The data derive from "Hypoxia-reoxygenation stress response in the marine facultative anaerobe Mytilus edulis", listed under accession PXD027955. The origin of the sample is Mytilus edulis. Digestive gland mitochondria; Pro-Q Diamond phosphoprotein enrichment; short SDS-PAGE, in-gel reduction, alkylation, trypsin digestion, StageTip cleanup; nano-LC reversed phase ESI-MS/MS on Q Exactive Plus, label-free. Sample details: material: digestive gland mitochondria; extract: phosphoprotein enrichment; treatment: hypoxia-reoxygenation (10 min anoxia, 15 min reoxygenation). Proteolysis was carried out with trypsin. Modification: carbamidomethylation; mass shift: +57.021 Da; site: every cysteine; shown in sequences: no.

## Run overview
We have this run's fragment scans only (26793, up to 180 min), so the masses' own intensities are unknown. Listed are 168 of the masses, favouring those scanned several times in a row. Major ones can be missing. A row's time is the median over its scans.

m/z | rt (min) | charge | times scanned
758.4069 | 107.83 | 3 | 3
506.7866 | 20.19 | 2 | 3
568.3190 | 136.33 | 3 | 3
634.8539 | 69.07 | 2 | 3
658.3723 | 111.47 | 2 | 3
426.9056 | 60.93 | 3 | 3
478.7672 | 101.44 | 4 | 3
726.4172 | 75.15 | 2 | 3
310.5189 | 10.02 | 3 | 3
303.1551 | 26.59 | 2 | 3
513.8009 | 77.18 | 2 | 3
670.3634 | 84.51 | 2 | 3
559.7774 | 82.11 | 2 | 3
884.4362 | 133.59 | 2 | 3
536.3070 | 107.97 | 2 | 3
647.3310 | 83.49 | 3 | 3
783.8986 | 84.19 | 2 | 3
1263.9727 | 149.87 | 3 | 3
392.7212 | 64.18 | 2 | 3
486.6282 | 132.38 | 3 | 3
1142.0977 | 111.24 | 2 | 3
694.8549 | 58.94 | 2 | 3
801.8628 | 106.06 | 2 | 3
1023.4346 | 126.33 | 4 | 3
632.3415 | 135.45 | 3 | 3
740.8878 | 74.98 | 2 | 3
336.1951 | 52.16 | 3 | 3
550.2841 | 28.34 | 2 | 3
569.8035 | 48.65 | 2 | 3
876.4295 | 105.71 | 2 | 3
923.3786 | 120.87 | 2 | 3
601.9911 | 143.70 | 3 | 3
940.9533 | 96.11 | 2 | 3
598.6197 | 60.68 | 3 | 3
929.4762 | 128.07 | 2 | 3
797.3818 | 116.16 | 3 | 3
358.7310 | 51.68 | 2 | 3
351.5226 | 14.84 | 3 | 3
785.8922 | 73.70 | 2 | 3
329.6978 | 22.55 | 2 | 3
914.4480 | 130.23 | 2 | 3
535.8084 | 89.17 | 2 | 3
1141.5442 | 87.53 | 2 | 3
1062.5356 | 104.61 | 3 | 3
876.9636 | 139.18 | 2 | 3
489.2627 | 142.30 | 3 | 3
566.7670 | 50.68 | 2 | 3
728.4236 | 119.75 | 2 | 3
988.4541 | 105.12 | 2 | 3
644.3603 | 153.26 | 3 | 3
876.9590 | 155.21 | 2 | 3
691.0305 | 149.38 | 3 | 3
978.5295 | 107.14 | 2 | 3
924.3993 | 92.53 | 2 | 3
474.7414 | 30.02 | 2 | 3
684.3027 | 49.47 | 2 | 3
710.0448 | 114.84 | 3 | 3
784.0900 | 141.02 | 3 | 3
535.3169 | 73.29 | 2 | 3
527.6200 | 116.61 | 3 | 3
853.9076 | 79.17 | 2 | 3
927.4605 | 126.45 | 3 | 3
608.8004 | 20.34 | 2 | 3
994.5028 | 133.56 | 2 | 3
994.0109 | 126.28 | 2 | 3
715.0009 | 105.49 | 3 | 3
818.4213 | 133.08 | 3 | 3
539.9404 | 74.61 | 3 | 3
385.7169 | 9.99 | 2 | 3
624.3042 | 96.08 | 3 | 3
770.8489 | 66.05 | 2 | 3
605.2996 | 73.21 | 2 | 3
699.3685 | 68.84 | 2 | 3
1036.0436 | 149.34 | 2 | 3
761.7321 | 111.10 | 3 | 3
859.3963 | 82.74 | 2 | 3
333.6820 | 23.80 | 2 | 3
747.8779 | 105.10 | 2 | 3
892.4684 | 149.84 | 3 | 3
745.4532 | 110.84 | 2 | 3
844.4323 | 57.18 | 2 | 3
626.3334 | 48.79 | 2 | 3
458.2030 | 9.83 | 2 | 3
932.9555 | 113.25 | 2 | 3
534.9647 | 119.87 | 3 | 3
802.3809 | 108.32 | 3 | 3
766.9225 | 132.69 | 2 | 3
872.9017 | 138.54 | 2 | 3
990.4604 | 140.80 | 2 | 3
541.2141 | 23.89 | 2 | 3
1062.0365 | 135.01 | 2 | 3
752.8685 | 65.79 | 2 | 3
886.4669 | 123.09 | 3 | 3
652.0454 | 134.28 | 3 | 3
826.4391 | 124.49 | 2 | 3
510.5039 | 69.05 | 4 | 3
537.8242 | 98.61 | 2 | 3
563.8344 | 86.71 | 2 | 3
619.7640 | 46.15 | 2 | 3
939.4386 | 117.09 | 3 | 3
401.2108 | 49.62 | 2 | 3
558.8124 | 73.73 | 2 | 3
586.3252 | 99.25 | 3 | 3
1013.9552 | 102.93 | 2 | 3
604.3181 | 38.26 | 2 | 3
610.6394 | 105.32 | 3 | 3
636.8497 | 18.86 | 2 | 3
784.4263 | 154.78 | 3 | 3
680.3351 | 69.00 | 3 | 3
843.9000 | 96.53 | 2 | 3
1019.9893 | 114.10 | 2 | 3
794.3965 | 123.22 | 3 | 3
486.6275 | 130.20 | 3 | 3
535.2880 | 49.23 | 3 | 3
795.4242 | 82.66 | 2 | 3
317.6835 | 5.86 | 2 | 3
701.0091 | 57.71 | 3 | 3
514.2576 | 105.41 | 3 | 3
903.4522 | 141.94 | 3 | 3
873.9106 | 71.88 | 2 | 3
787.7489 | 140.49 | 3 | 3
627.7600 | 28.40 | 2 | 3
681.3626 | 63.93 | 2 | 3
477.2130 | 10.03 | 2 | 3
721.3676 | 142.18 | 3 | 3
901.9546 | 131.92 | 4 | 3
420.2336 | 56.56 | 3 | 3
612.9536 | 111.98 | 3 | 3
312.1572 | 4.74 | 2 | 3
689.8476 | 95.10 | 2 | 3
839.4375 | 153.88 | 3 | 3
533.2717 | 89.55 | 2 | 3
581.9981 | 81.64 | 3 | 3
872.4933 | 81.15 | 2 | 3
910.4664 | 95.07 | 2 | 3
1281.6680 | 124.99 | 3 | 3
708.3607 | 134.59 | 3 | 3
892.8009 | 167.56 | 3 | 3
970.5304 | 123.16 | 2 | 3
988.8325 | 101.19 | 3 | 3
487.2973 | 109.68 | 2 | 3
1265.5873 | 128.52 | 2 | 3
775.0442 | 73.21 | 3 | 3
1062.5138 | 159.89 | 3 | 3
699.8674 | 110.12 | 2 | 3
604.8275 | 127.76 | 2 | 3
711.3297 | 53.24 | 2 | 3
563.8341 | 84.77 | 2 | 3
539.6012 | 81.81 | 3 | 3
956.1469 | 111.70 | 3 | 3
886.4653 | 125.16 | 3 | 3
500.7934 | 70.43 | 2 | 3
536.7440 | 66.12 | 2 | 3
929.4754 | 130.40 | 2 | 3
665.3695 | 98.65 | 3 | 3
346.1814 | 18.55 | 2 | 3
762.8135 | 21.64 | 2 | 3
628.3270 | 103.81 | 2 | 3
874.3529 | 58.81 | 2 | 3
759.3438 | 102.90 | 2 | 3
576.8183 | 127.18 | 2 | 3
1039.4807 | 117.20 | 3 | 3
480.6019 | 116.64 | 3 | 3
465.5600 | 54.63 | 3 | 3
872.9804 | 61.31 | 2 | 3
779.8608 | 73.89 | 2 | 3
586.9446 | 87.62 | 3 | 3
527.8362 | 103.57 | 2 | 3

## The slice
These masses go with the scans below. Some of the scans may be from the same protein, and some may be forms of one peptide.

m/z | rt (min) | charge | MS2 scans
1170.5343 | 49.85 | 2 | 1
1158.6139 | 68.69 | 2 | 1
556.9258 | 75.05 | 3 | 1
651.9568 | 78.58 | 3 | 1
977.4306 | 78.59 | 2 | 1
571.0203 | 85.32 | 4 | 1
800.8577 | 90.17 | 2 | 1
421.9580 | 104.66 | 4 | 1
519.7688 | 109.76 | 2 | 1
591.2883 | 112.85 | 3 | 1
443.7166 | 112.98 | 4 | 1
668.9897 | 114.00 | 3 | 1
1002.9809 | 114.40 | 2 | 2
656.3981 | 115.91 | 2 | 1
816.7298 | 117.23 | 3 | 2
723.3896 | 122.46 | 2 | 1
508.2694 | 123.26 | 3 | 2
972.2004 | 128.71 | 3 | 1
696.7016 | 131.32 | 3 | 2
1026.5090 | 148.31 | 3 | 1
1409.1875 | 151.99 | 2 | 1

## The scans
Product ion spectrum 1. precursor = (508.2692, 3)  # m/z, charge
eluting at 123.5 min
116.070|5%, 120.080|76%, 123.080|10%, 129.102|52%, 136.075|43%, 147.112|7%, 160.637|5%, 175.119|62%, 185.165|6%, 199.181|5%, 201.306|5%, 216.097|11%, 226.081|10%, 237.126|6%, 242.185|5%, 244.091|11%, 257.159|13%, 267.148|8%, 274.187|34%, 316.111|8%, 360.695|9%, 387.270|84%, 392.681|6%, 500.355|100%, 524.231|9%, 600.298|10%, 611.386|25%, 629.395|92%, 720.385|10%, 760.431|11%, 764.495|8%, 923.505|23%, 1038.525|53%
Fragment ions: 175.119: y1 +R, 274.187: y2 +V, 387.270: y3 +L, 500.355: y4 +L, 629.395: y5 +E, 760.431: y6 +M, 923.505: y7 +Y, 1038.525: y8 +D, 244.091: b2 +NE, 600.298: b5 +LKD, 257.159: y2-17, 611.386: y5-18, 226.081: b2-18, 216.097: a2, 242.185: int LK, 136.075: Imm-Y
Possible peptides:
- NELKDYMELLVR | 0.99

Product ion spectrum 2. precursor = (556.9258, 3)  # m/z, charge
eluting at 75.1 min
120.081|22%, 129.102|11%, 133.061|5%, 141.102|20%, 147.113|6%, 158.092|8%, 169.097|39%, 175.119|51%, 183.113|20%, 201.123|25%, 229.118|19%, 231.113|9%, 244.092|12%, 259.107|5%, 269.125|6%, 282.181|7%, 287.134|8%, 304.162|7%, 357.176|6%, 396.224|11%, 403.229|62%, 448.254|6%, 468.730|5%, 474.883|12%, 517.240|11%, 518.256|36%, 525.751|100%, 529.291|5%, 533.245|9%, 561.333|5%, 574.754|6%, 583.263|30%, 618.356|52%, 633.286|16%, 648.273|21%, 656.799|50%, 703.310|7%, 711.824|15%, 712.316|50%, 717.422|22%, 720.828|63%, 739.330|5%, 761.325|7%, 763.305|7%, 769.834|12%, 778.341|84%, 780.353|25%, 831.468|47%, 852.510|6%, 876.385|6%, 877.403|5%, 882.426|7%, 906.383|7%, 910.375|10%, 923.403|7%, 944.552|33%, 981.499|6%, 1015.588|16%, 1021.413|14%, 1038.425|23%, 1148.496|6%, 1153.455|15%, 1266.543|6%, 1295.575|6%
Fragment ions: 175.119: y1 +R, 304.162: y2 +E, 403.229: y3 +V, 518.256: y4 +D, 633.286: y5 +D, 780.353: y6 +F, 468.730: y7(2+) +R, 525.751: y8(2+) +N, 583.263: y9(2+) +D, 656.799: y10(2+) +F, 720.828: y11(2+) +Q, 778.341: y12(2+) +D, 229.118: b2 +LD, 357.176: b3 +Q, 1266.543: b10, 158.092: y1-17, 287.134: y2-17, 517.240: y8-17(2+), 1148.496: y9-17, 574.754: y9-17(2+), 1295.575: y10-17, 711.824: y11-18(2+), 712.316: y11-17(2+), 769.834: y12-17(2+), 201.123: a2, 244.092: int DQ, 533.245: int FDNR, 120.081: Imm-F
Possible peptides:
- LDQFDNRFDDVER | 0.99

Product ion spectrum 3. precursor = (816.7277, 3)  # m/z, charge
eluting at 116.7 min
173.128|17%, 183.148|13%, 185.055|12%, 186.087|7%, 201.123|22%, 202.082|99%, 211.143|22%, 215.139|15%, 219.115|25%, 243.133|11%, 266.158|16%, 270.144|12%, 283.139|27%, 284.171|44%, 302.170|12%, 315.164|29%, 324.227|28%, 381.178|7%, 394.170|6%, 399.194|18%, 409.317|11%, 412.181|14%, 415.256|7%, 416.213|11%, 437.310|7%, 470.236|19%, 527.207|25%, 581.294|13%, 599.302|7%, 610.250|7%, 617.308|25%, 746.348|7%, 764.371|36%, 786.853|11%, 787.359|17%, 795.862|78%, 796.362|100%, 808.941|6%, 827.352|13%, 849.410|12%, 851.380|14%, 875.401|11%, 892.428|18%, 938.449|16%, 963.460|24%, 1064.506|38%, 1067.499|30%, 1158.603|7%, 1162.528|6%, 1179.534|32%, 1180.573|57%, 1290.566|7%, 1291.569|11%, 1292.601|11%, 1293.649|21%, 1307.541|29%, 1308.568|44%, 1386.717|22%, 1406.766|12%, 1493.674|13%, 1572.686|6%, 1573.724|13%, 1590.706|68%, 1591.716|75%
Fragment ions: 284.171: y2 +HK, 399.194: y3 +D, 470.236: y4 +A, 617.308: y5 +F, 764.371: y6 +F, 892.428: y7 +Q, 963.460: y8 +A, 1064.506: y9 +T, 1179.534: y10 +D, 1308.568: y11 +E, 1493.674: y13 +GQ, 1590.706: y14 +P, 795.862: y14(2+), 1067.499: y19(2+), 202.082: b2 +SN, 315.164: b3 +L, 416.213: b4 +T, 266.158: y2-18, 746.348: y6-18, 875.401: y7-17, 1162.528: y10-17, 1290.566: y11-18, 1291.569: y11-17, 1572.686: y14-18, 786.853: y14-18(2+), 787.359: y14-17(2+), 851.380: y15-18(2+), 185.055: b2-17, 599.302: b6-17, 173.128: int SL-28, 186.087: int GQ, 201.123: int SL, 215.139: int LT, 243.133: int LE, 283.139: int PGQ, 302.170: int LTS, 412.181: int EPGQ, 415.256: int LTSL, 527.207: int PGQED, 796.362: y14(2+)+i, 1591.716: y14+i
Possible peptides:
- SNLTSLLEPGQEDTAQFFADHK | 0.99

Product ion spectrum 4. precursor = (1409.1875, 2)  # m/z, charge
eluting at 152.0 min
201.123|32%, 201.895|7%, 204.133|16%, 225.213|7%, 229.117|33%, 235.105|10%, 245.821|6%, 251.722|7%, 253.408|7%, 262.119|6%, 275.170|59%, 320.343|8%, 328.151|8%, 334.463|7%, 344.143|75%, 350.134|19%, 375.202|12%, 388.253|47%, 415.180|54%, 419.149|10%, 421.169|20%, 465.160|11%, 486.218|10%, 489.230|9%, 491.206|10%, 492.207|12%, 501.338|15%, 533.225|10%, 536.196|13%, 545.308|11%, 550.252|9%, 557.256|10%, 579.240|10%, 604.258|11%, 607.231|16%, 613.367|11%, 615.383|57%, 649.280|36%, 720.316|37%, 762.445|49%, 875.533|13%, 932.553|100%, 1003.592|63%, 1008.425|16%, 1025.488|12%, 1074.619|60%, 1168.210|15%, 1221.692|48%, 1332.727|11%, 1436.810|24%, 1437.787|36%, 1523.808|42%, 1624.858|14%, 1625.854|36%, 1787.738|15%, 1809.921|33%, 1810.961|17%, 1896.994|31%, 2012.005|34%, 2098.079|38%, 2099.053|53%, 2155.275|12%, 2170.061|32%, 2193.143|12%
Fragment ions: 204.133: y2 +GK, 275.170: y3 +A, 388.253: y4 +L, 501.338: y5 +L, 615.383: y6 +N, 762.445: y7 +F, 875.533: y8 +L, 932.553: y9 +G, 1003.592: y10 +A, 1074.619: y11 +A, 1221.692: y12 +F, 1523.808: y15 +SSQ, 1624.858: y16 +T, 1809.921: y18 +GQ, 1896.994: y19 +S, 229.117: b2 +DI, 344.143: b3 +D, 415.180: b4 +A, 649.280: b6 +YA, 720.316: b7 +A, 1008.425: b10 +SNS, 1332.727: y13-17, 201.123: a2, 235.105: int AY, 262.119: int FN, 350.134: int DAY, 375.202: int LFN, 421.169: int DAYA
Possible peptides:
- DIDAYAASNSGQTSSQFAAGLFNLLAGK | 0.99

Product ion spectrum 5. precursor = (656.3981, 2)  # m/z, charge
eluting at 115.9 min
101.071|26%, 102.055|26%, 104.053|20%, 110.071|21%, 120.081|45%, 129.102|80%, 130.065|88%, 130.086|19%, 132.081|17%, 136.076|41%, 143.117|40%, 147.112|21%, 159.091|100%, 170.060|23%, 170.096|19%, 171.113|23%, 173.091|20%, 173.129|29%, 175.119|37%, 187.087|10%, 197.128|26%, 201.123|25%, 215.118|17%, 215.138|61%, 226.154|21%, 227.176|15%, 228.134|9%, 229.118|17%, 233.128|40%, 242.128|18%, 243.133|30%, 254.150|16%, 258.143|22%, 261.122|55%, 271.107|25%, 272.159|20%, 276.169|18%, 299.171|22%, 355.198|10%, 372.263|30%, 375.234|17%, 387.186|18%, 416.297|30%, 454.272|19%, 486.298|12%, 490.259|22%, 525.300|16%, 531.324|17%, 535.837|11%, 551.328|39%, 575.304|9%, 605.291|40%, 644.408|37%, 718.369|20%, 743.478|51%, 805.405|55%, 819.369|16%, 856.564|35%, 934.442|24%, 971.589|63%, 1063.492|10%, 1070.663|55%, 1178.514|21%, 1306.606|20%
Fragment ions: none made
Possible peptides: not identified

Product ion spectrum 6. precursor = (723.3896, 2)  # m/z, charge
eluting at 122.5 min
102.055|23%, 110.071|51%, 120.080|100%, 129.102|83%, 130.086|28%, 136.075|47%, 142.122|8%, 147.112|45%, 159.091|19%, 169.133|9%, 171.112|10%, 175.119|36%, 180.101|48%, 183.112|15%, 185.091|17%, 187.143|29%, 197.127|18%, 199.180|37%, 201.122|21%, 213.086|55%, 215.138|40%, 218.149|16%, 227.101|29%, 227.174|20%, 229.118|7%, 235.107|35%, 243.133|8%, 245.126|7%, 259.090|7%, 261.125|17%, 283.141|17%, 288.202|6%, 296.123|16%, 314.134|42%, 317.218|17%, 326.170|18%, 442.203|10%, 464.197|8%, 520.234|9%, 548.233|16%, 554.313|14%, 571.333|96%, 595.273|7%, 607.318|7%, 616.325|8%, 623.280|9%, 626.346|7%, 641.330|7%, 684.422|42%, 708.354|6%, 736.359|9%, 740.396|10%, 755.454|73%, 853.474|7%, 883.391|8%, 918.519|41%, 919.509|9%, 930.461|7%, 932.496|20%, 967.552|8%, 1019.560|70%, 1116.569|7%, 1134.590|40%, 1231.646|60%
Fragment ions: 175.119: y1 +R, 288.202: y2 +L, 571.333: y4 +PW, 684.422: y5 +L, 755.454: y6 +A, 918.519: y7 +Y, 1019.560: y8 +T, 1134.590: y9 +D, 1231.646: y10 +P, 616.325: y10(2+), 215.138: b2 +IT, 554.313: y4-17, 1116.569: y9-18, 607.318: y10-18(2+), 197.127: b2-18, 187.143: a2, 185.091: int PD-28, 213.086: int PD, 235.107: int YA, 296.123: int TPD-18, 314.134: int TPD, 548.233: int PDTYA, 136.075: Imm-Y, 159.091: Imm-W
Possible peptides:
- ITPDTYALPWLR | 0.99

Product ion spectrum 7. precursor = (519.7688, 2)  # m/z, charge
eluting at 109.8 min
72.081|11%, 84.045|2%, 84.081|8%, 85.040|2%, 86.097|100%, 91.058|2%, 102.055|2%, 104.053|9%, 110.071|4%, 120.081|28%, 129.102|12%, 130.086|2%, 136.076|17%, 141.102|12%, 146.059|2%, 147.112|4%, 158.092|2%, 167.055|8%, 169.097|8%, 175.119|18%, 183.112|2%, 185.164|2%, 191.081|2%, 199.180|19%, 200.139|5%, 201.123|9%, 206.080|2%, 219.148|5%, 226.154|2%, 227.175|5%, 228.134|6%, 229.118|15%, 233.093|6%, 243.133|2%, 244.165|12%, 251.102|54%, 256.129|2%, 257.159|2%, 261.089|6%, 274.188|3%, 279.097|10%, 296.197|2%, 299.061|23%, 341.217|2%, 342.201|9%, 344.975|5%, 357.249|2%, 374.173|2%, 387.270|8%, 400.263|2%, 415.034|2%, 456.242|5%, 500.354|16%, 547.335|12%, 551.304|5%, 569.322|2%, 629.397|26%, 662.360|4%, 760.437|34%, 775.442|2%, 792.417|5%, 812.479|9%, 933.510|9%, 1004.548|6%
Compared with scan 1, the neutral mass is about 484.26 Da lighter. The peaks in common include scan 1's y1, y2, y3, y4, y5 and y6.
Fragment ions: 175.119: y1 +R, 274.188: y2 +V, 387.270: y3 +L, 500.354: y4 +L, 629.397: y5 +E, 760.437: y6 +M, 279.097: b2 +DY, 158.092: y1-17, 257.159: y2-17, 261.089: b2-18, 251.102: a2, 199.180: int LL-28, 227.175: int LL, 243.133: int EL, 374.173: int MEL, 72.081: Imm-V, 84.045: Imm-E-18, 86.097: Imm-L/I, 102.055: Imm-E, 104.053: Imm-M, 136.076: Imm-Y
Possible peptides:
- DYMELLVR | 0.99

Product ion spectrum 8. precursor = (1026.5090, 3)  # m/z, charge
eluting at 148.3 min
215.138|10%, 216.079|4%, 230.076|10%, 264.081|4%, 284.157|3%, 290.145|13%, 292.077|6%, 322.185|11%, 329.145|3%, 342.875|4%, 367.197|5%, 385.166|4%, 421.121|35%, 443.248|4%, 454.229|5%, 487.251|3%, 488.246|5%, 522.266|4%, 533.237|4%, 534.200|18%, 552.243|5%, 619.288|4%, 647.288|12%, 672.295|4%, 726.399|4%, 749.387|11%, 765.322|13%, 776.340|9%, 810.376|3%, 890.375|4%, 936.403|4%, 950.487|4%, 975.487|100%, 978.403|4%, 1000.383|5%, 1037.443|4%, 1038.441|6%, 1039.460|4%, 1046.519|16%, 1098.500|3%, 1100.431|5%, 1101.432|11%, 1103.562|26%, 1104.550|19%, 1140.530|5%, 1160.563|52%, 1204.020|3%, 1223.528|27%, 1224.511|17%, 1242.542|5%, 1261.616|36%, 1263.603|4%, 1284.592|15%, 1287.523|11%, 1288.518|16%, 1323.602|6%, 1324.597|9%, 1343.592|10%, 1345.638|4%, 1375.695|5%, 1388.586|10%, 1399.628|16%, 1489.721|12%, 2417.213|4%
Fragment ions: 322.185: y2 +FR, 522.266: y4 +AE, 749.387: y6 +LN, 975.487: y8 +PE, 488.246: y8(2+), 1046.519: y9 +A, 1103.562: y10 +G, 1160.563: y11 +G, 1261.616: y12 +T, 1489.721: y14 +DL, 292.077: b2 +CM, 421.121: b3 +E, 534.200: b4 +I, 647.288: b5 +L, 776.340: b6 +E, 890.375: b7 +N, 619.288: y5-17, 1242.542: b11-18, 1343.592: b12-18, 264.081: a2, 215.138: int TI, 284.157: int PSV, 443.248: int TILD, 454.229: int PELN
Possible peptides:
- CMEILENSPSVTILDLTGGAPELNAEFR at M+1 | 0.99

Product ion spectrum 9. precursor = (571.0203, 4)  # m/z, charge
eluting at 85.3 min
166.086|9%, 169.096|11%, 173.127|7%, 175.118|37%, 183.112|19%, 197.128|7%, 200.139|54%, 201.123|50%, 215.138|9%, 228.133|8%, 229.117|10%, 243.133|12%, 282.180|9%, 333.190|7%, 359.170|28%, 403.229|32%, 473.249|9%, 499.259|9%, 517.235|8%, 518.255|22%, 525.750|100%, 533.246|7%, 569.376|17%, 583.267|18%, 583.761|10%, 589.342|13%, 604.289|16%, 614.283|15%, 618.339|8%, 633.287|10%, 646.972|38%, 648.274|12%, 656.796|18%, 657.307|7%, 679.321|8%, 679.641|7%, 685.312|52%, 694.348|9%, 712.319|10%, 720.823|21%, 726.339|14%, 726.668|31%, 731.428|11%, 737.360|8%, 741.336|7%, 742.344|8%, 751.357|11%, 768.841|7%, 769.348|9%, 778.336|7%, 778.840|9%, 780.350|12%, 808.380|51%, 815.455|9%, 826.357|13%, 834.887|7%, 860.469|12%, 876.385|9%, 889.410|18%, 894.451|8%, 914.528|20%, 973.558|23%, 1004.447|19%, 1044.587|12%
Against scan 2, the neutral mass is about 612.30 Da heavier. Shared peaks include that scan's y4, y5, y6, y8(2+), y9(2+), y10(2+), y11(2+) and y12(2+).
Fragment ions: 175.118: y1 +R, 403.229: y3 +VE, 518.255: y4 +D, 633.287: y5 +D, 780.350: y6 +F, 525.750: y8(2+) +NR, 583.267: y9(2+) +D, 656.796: y10(2+) +F, 720.823: y11(2+) +Q, 778.336: y12(2+) +D, 834.887: y13(2+) +L, 646.972: y15(3+) +NR, 685.312: y16(3+) +D, 228.133: b2 +NI, 751.357: b12(2+), 517.235: y8-17(2+), 712.319: y11-17(2+), 200.139: a2, 201.123: int ID-28, 229.117: int ID, 499.259: int IDNR, 533.246: int FDNR, 778.840: y12(2+)+i
Possible peptides:
- NIDNRLDQFDNRFDDVER | 0.99

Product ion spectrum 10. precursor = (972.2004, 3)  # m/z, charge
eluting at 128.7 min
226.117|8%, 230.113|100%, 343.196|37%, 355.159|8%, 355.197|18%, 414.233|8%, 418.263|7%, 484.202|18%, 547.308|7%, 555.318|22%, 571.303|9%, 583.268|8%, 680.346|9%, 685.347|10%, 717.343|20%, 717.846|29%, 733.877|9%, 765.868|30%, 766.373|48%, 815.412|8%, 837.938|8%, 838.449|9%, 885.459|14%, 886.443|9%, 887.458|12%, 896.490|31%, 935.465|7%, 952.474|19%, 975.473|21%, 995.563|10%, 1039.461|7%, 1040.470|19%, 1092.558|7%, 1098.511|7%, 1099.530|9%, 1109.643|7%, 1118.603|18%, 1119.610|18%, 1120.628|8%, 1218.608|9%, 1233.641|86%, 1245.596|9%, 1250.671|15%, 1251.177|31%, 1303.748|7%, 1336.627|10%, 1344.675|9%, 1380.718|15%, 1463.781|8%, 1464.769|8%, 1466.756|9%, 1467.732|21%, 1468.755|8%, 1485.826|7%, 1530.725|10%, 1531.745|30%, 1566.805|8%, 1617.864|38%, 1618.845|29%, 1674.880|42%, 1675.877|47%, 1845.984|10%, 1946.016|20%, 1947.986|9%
Fragment ions: 555.318: y5, 896.490: y8 +NQV, 995.563: y9 +V, 1463.781: y13, 1617.864: y15 +PG, 1674.880: y16 +G, 837.938: y16(2+), 1946.016: y19 +TGI, 1250.671: y25(2+), 230.113: b2 +TQ, 343.196: b3 +I, 414.233: b4 +A, 226.117: int APG, 355.197: int PGSI, 1251.177: y25(2+)+i, 1675.877: y16+i
Possible peptides:
- TQIAPGSITVTGIGPGPEELVNQVTGHLK at M+1 | 0.90

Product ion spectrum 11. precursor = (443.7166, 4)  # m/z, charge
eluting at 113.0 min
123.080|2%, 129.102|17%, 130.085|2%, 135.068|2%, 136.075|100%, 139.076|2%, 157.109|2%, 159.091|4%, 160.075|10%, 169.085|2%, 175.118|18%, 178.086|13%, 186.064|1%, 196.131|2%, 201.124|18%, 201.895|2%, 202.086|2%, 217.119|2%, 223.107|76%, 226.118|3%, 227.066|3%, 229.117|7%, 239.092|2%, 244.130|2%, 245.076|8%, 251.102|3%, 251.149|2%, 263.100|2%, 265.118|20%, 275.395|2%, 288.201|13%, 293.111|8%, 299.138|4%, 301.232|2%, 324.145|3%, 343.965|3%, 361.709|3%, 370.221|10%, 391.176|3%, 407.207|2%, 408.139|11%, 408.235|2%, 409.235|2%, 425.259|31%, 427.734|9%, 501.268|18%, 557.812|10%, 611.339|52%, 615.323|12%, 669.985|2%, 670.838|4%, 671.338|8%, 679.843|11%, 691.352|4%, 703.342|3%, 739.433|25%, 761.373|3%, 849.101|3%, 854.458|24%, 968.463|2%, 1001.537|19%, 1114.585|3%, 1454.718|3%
Fragment ions: 175.118: y1 +R, 288.201: y2 +I, 425.259: y3 +H, 611.339: y4 +W, 739.433: y5 +K, 370.221: y5(2+), 854.458: y6 +D, 427.734: y6(2+), 1001.537: y7 +F, 501.268: y7(2+), 557.812: y8(2+) +L, 615.323: y9(2+) +D, 679.843: y10(2+) +E, 761.373: y11(2+) +Y, 251.102: b2 +SY, 157.109: y1-18, 408.235: y3-17, 361.709: y5-17(2+), 670.838: y10-18(2+), 223.107: a2, 201.124: int DL-28, 227.066: int ED-18, 229.117: int DL, 244.130: int DK, 245.076: int ED, 251.149: int HI, 263.100: int FD, 265.118: int YE-28, 293.111: int YE, 324.145: int WH, 408.139: int YED, 136.075: Imm-Y, 159.091: Imm-W
Possible peptides:
- SYYEDLFDKWHIR | 0.99

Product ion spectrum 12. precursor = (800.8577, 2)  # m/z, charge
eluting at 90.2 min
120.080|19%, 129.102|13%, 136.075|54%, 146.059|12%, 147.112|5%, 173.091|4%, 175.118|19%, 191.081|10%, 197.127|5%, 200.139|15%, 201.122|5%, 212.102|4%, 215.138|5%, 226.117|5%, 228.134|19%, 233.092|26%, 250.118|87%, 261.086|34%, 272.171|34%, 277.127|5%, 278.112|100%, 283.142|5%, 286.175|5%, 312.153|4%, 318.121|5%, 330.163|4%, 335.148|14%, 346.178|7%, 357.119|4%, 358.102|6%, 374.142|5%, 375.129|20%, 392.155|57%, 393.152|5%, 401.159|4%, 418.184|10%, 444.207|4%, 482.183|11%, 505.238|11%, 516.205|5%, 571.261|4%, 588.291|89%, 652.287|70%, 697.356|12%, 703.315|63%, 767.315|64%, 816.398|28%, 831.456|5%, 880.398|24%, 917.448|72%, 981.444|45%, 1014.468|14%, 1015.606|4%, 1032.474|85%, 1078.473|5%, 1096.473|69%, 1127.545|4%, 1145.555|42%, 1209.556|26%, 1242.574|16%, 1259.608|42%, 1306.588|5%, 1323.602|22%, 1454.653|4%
Fragment ions: 175.118: y1 +R, 335.148: y2 +C, 482.183: y3 +M(ox), 652.287: y5 +GL, 767.315: y6 +D, 880.398: y7 +I, 981.444: y8 +T, 1096.473: y9 +D, 1209.556: y10 +L, 1323.602: y11 +N, 278.112: b2 +NY, 392.155: b3 +N, 505.238: b4 +L, 318.121: y2-17, 418.184: y3-64, 588.291: y5-64, 703.315: y6-64, 816.398: y7-64, 917.448: y8-64, 1032.474: y9-64, 1145.555: y10-64, 1259.608: y11-64, 261.086: b2-17, 374.142: b3-18, 375.129: b3-17, 250.118: a2, 197.127: int TI-18, 200.139: int NL-28, 215.138: int TI, 228.134: int NL, 312.153: int LDT-18, 330.163: int LDT, 444.207: int NLDT, 136.075: Imm-Y
Possible peptides:
- NYNLDTIDGLM(ox)CR | 0.99

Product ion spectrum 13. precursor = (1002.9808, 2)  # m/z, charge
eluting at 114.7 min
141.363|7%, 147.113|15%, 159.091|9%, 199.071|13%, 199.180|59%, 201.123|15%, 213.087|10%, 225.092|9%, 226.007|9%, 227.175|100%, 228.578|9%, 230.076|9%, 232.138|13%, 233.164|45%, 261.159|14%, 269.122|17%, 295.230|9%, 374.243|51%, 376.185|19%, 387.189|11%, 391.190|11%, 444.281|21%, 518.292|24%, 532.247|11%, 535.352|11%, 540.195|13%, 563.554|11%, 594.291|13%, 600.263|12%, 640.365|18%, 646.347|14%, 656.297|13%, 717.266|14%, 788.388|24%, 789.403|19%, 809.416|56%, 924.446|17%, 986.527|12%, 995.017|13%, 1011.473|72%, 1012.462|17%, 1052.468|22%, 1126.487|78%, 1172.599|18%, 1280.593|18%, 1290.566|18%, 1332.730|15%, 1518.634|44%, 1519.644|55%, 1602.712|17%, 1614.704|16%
Fragment ions: 147.113: y1 +K, 518.292: y5, 646.347: y6 +Q, 809.416: y7 +Y, 924.446: y8 +D, 1011.473: y9 +S, 1518.634: y13, 227.175: b2 +LI, 374.243: b3 +F, 1614.704: y14-17, 199.180: a2, 230.076: int DN, 233.164: int IF-28, 261.159: int IF, 376.185: int FID, 1519.644: y13+i
Possible peptides:
- LIFIDNYDSDYQNSGLK | 0.50
- IIFIDNYDSDYQNSGLK | 0.50

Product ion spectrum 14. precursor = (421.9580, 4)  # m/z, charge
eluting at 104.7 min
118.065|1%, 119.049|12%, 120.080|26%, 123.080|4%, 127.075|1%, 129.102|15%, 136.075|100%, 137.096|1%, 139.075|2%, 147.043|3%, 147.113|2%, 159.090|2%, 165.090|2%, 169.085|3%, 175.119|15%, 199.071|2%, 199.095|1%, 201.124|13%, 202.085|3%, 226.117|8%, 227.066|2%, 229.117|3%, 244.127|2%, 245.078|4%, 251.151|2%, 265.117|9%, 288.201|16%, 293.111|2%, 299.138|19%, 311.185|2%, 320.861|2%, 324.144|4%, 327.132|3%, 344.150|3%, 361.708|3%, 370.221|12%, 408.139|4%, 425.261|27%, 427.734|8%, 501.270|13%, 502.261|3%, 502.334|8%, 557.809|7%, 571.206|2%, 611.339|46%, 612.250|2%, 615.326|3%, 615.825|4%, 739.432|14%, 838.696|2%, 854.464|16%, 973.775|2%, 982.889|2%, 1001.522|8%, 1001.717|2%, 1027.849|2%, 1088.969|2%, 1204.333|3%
Relative to scan 11, this peptide measures about 87.03 Da lighter. Recurring here: scan 11's y5, y5(2+), y6, y6(2+), y7, y7(2+), y8(2+) and y9(2+).
Fragment ions: 175.119: y1 +R, 288.201: y2 +I, 425.261: y3 +H, 611.339: y4 +W, 739.432: y5 +K, 370.221: y5(2+), 854.464: y6 +D, 427.734: y6(2+), 1001.522: y7 +F, 501.270: y7(2+), 557.809: y8(2+) +L, 615.326: y9(2+) +D, 327.132: b2 +YY, 571.206: b4 +ED, 361.708: y5-17(2+), 299.138: a2, 201.124: int DL-28, 227.066: int ED-18, 229.117: int DL, 244.127: int DK, 245.078: int ED, 251.151: int HI, 265.117: int YE-28, 293.111: int YE, 324.144: int WH, 408.139: int YED, 120.080: Imm-F, 136.075: Imm-Y, 159.090: Imm-W, 615.825: y9(2+)+i
Possible peptides:
- YYEDLFDKWHIR | 0.99

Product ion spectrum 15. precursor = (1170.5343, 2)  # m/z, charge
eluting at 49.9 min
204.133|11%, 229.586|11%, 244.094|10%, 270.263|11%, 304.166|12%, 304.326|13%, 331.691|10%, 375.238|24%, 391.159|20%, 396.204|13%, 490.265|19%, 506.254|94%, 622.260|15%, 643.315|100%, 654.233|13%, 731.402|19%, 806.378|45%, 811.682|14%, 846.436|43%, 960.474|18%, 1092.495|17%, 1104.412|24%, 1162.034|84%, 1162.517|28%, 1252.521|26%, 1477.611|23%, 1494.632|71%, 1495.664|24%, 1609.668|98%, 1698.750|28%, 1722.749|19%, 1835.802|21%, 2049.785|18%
Fragment ions: 204.133: y2 +GK, 506.254: y5 +SQS, 643.315: y6 +H, 806.378: y7 +Y, 1092.495: y10 +TNA, 1252.521: y11 +C, 1494.632: y13 +NQ, 1609.668: y14 +D, 1722.749: y15 +I, 375.238: b3 +VKF, 490.265: b4 +D, 731.402: b6 +QI, 846.436: b7 +D, 960.474: b8 +N, 1477.611: y13-17, 1162.034: prec-17(2+), 244.094: int DQ, 391.159: int FDQ
Possible peptides:
- VKFDQIDNQCTNAYHSQSGK | 0.99

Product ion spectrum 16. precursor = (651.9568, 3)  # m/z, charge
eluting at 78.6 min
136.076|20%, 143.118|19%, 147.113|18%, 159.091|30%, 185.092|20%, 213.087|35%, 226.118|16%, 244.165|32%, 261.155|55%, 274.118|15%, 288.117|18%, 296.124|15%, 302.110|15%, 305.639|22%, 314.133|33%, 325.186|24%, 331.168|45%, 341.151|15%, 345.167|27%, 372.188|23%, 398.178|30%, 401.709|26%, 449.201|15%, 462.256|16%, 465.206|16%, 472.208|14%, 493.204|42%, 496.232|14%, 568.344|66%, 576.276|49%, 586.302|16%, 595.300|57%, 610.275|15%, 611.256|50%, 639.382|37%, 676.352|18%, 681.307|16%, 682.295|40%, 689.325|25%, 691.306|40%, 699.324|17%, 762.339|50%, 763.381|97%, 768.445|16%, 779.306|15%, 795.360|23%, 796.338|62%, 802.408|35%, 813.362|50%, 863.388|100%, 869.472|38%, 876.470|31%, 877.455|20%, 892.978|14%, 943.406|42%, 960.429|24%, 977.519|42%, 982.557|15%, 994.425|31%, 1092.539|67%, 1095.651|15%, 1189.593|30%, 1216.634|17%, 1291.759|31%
Fragment ions: 147.113: y1 +K, 261.155: y2 +N, 576.276: y4 +WE, 691.306: y5 +D, 762.339: y6 +A, 863.388: y7 +T, 994.425: y8 +M, 699.324: b6, 813.362: b7 +N, 960.429: b8 +F, 372.188: y3-18, 496.232: b4-18, 610.275: b5-18, 611.256: b5-17, 305.639: b5-18(2+), 681.307: b6-18, 682.295: b6-17, 796.338: b7-17, 398.178: b7-18(2+), 943.406: b8-17, 472.208: b8-17(2+), 274.118: int DW-28, 288.117: int TAD, 302.110: int DW, 159.091: Imm-W
Possible peptides:
- QFTHNANFMTADWENK | 0.99
Further peaks fit a co-eluting peptide: VAPEEHPVLLTEAPLNPK, 3+, precursor 652.03. Ions: 244.165: y2, 568.344: y5, 639.382: y6, 869.472: y8, 982.557: y9, 1291.759: y12

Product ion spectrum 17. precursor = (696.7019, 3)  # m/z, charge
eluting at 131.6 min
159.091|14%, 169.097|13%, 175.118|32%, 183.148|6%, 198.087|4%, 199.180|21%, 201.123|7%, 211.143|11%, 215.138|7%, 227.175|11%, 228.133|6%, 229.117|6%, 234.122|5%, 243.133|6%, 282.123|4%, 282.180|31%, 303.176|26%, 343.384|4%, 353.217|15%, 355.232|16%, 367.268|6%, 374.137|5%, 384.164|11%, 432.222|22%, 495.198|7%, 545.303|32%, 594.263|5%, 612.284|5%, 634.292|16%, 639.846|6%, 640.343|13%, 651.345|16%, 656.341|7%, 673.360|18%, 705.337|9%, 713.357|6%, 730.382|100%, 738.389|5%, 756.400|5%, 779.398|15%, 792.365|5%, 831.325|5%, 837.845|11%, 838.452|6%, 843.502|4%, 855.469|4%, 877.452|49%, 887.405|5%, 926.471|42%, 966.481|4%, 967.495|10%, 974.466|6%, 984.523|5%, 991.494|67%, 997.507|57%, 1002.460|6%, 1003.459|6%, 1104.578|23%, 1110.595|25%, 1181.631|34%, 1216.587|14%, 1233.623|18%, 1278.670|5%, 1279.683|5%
Fragment ions: 175.118: y1 +R, 303.176: y2 +Q, 432.222: y3 +E, 545.303: y4 +L, 673.360: y5 +Q, 730.382: y6 +G, 877.452: y7 +F, 991.494: y8 +N, 1104.578: y9 +I, 1233.623: y10 +E, 227.175: b2 +LI, 355.232: b3 +Q, 756.400: b6 +WNT, 855.469: b7 +V, 656.341: y5-17, 713.357: y6-17, 974.466: y8-17, 1216.587: y10-17, 738.389: b6-18, 838.452: b7-17, 967.495: b8-17, 199.180: a2, 201.123: int TV, 215.138: int EI-28, 228.133: int IN, 229.117: int VE, 243.133: int EI, 159.091: Imm-W
Possible peptides:
- LIQWNTVEINFGQLEQR | 0.99

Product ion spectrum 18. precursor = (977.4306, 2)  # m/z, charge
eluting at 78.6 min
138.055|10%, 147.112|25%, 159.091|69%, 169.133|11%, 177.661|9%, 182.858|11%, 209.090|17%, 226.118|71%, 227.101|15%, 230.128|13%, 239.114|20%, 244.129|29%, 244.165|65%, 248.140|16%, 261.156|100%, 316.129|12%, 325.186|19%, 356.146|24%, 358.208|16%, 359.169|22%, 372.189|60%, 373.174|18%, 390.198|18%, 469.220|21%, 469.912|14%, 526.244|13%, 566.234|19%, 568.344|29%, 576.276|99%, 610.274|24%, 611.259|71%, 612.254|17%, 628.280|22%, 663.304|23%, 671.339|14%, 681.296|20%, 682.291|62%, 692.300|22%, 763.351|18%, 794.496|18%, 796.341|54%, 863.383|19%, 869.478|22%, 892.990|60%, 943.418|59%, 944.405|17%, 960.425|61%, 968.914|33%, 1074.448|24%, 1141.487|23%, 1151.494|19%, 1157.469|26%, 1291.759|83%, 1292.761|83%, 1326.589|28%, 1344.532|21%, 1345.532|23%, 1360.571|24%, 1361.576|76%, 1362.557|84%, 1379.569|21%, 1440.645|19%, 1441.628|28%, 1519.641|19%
Same neutral mass as scan 16, in a different charge state and at about the same time. Recurring here: that scan's b8, y1, y2, y4 and y7.
Fragment ions: 147.112: y1 +K, 261.156: y2 +N, 390.198: y3 +E, 576.276: y4 +W, 863.383: y7 +TAD, 1141.487: y9 +FM, 1326.589: y11 +AN, 628.280: b5, 960.425: b8 +ANF, 244.129: y2-17, 372.189: y3-18, 373.174: y3-17, 359.169: b3-18, 610.274: b5-18, 611.259: b5-17, 682.291: b6-17, 796.341: b7-17, 943.418: b8-17, 1074.448: b9-17, 1360.571: b12-18, 1361.576: b12-17, 248.140: a2, 968.914: prec-17(2+), 239.114: int TH, 316.129: int WE, 159.091: Imm-W
Possible peptides:
- QFTHNANFMTADWENK | 0.99
Further peaks fit a co-eluting peptide: VAPEEHPVLLTEAPLNPK, 2+, precursor 977.54. Ions: 244.165: y2, 358.208: y3, 568.344: y5, 663.304: b6, 1291.759: y12

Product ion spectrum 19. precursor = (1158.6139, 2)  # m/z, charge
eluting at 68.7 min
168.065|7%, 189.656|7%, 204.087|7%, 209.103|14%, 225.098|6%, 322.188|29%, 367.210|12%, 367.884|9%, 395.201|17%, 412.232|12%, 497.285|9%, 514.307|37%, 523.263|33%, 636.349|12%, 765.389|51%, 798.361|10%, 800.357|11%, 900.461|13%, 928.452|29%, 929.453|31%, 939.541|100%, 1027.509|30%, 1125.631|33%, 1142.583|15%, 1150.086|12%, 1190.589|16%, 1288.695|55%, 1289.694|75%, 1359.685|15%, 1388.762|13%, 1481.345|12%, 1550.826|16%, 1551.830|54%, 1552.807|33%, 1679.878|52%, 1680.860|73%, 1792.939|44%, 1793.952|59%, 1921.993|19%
Fragment ions: 514.307: y4, 939.541: y9, 1125.631: y11 +SV, 1288.695: y12 +Y, 1550.826: y14 +YV, 1679.878: y15 +E, 1792.939: y16 +L, 395.201: b4, 523.263: b5 +Q, 636.349: b6 +L, 765.389: b7 +E, 928.452: b8 +Y, 1027.509: b9 +V, 1190.589: b10 +Y, 497.285: y4-17, 367.210: a4, 900.461: a8, 225.098: int SH, 929.453: b8+i, 1289.694: y12+i, 1551.830: y14+i, 1793.952: y16+i
Possible peptides:
- AVSHQLEYVYSVPSAAVPNRK at M+1 | 0.90

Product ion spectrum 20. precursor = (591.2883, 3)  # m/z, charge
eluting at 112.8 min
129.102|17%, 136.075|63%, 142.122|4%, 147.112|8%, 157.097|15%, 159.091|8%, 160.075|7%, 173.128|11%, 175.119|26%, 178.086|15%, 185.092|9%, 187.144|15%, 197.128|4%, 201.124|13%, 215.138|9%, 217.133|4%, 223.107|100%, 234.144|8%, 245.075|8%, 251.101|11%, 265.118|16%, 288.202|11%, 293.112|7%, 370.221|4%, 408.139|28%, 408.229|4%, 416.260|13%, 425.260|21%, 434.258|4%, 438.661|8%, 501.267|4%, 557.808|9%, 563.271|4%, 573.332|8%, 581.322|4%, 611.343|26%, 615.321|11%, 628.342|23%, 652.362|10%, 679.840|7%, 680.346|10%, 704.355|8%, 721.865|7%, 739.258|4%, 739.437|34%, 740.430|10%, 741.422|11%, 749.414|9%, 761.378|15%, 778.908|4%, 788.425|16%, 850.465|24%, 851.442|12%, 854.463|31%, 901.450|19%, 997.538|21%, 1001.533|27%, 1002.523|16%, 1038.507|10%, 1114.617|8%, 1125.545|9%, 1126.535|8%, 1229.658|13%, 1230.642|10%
The same neutral mass as scan 11, at another charge and at about the same time. Shared peaks include scan 11's y5(2+), y6, y7, y7(2+), y8(2+), y9(2+), y10(2+) and y11(2+).
Fragment ions: 175.119: y1 +R, 288.202: y2 +I, 425.260: y3 +H, 611.343: y4 +W, 739.437: y5 +K, 370.221: y5(2+), 854.463: y6 +D, 1001.533: y7 +F, 501.267: y7(2+), 1114.617: y8 +L, 557.808: y8(2+), 1229.658: y9 +D, 615.321: y9(2+), 679.840: y10(2+) +E, 761.378: y11(2+) +Y, 251.101: b2 +SY, 408.229: y3-17, 223.107: a2, 245.075: int ED, 265.118: int YE-28, 293.112: int YE, 408.139: int YED, 136.075: Imm-Y, 159.091: Imm-W, 680.346: y10(2+)+i
Possible peptides:
- SYYEDLFDKWHIR | 0.99

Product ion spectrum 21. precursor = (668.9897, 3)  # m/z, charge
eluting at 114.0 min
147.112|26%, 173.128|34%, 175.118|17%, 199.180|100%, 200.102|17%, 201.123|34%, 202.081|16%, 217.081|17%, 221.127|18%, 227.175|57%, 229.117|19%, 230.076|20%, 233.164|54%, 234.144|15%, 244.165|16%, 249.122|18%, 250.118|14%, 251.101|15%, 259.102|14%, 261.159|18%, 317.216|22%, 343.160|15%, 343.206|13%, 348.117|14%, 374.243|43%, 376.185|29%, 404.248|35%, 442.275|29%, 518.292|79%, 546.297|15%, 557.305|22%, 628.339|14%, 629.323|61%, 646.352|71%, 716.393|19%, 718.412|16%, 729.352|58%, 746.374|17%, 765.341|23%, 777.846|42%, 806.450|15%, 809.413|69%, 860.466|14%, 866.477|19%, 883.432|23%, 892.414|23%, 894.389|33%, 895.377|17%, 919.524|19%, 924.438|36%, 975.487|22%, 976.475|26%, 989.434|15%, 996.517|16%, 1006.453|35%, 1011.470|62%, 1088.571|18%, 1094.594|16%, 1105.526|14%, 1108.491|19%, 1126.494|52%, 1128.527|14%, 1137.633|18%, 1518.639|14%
Fragment ions: 147.112: y1 +K, 317.216: y3 +GL, 404.248: y4 +S, 518.292: y5 +N, 646.352: y6 +Q, 809.413: y7 +Y, 924.438: y8 +D, 1011.470: y9 +S, 1126.494: y10 +D, 1518.639: y13 +DNY, 227.175: b2 +LI, 374.243: b3 +F, 716.393: b6 +IDN, 628.339: y6-18, 629.323: y6-17, 1108.491: y10-18, 976.475: b8-18, 199.180: a2, 201.123: int ID-28, 202.081: int NS, 229.117: int ID, 230.076: int DN, 233.164: int IF-28, 259.102: int NSG, 261.159: int IF, 343.160: int IDN, 376.185: int FID
Possible peptides:
- LIFIDNYDSDYQNSGLK | 0.50
- IIFIDNYDSDYQNSGLK | 0.50

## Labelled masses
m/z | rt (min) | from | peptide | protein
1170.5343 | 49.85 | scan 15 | VKFDQIDNQCTNAYHSQSGK | H5p (J9QWJ4)
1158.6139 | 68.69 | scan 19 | AVSHQLEYVYSVPSAAVPNRK at M+1 | H5p (J9QWJ4)
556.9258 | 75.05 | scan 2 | LDQFDNRFDDVER | H5p (J9QWJ4)
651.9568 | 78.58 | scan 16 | QFTHNANFMTADWENK | H5p (J9QWJ4)
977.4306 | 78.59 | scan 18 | QFTHNANFMTADWENK | H5p (J9QWJ4)
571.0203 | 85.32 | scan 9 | NIDNRLDQFDNRFDDVER | H5p (J9QWJ4)
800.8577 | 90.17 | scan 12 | NYNLDTIDGLM(ox)CR | Fe-S oxidoreductase (A0A8S3SE58)
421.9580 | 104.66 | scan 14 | YYEDLFDKWHIR | Thiaminase-2/PQQC domain-containing protein (A0A8S3VBT5)
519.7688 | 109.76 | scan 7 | DYMELLVR | Fe-S oxidoreductase (A0A8S3SE58)
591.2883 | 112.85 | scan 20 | SYYEDLFDKWHIR | Thiaminase-2/PQQC domain-containing protein (A0A8S3VBT5)
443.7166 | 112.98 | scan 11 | SYYEDLFDKWHIR | Thiaminase-2/PQQC domain-containing protein (A0A8S3VBT5)
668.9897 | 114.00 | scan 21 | LIFIDNYDSDYQNSGLK (I or L uncertain) | H5p (J9QWJ4)
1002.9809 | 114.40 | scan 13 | LIFIDNYDSDYQNSGLK (I or L uncertain) | H5p (J9QWJ4)
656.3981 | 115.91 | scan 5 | unlabelled | -
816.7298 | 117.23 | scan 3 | SNLTSLLEPGQEDTAQFFADHK | Fe-S oxidoreductase (A0A8S3SE58)
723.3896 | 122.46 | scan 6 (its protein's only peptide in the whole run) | ITPDTYALPWLR | TBC1D23 (A0A8S3QCV9) (rests on one peptide)
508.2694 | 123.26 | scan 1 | NELKDYMELLVR | Fe-S oxidoreductase (A0A8S3SE58)
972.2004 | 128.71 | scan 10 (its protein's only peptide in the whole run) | TQIAPGSITVTGIGPGPEELVNQVTGHLK at M+1 | peptidyl-tRNA hydrolase (A0A8S3QSN6) (rests on one peptide)
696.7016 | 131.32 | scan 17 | LIQWNTVEINFGQLEQR | H5p (J9QWJ4)
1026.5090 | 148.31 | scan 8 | CMEILENSPSVTILDLTGGAPELNAEFR at M+1 | Fe-S oxidoreductase (A0A8S3SE58)
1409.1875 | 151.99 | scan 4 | DIDAYAASNSGQTSSQFAAGLFNLLAGK | H5p (J9QWJ4)

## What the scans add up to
- Scans 1, 3, 7, 8 and 12: 5 peptides of Fe-S oxidoreductase (MEDL_30065, A0A8S3SE58). These scans cover residues 104-131, 148-169 and 272-296 of its 360 residues.
- Scans 2, 4, 9, 13, 15, 16, 17, 18, 19 and 21: 8 peptides of H5p (J9QWJ4). These scans cover residues 12-46, 49-86, 142-157 and 163-210 of its 357 residues.
- Scans 11, 14 and 20: 2 peptides of Thiaminase-2/PQQC domain-containing protein (MEDL_62801, A0A8S3VBT5). These scans cover residues 109-121 of its 235 residues.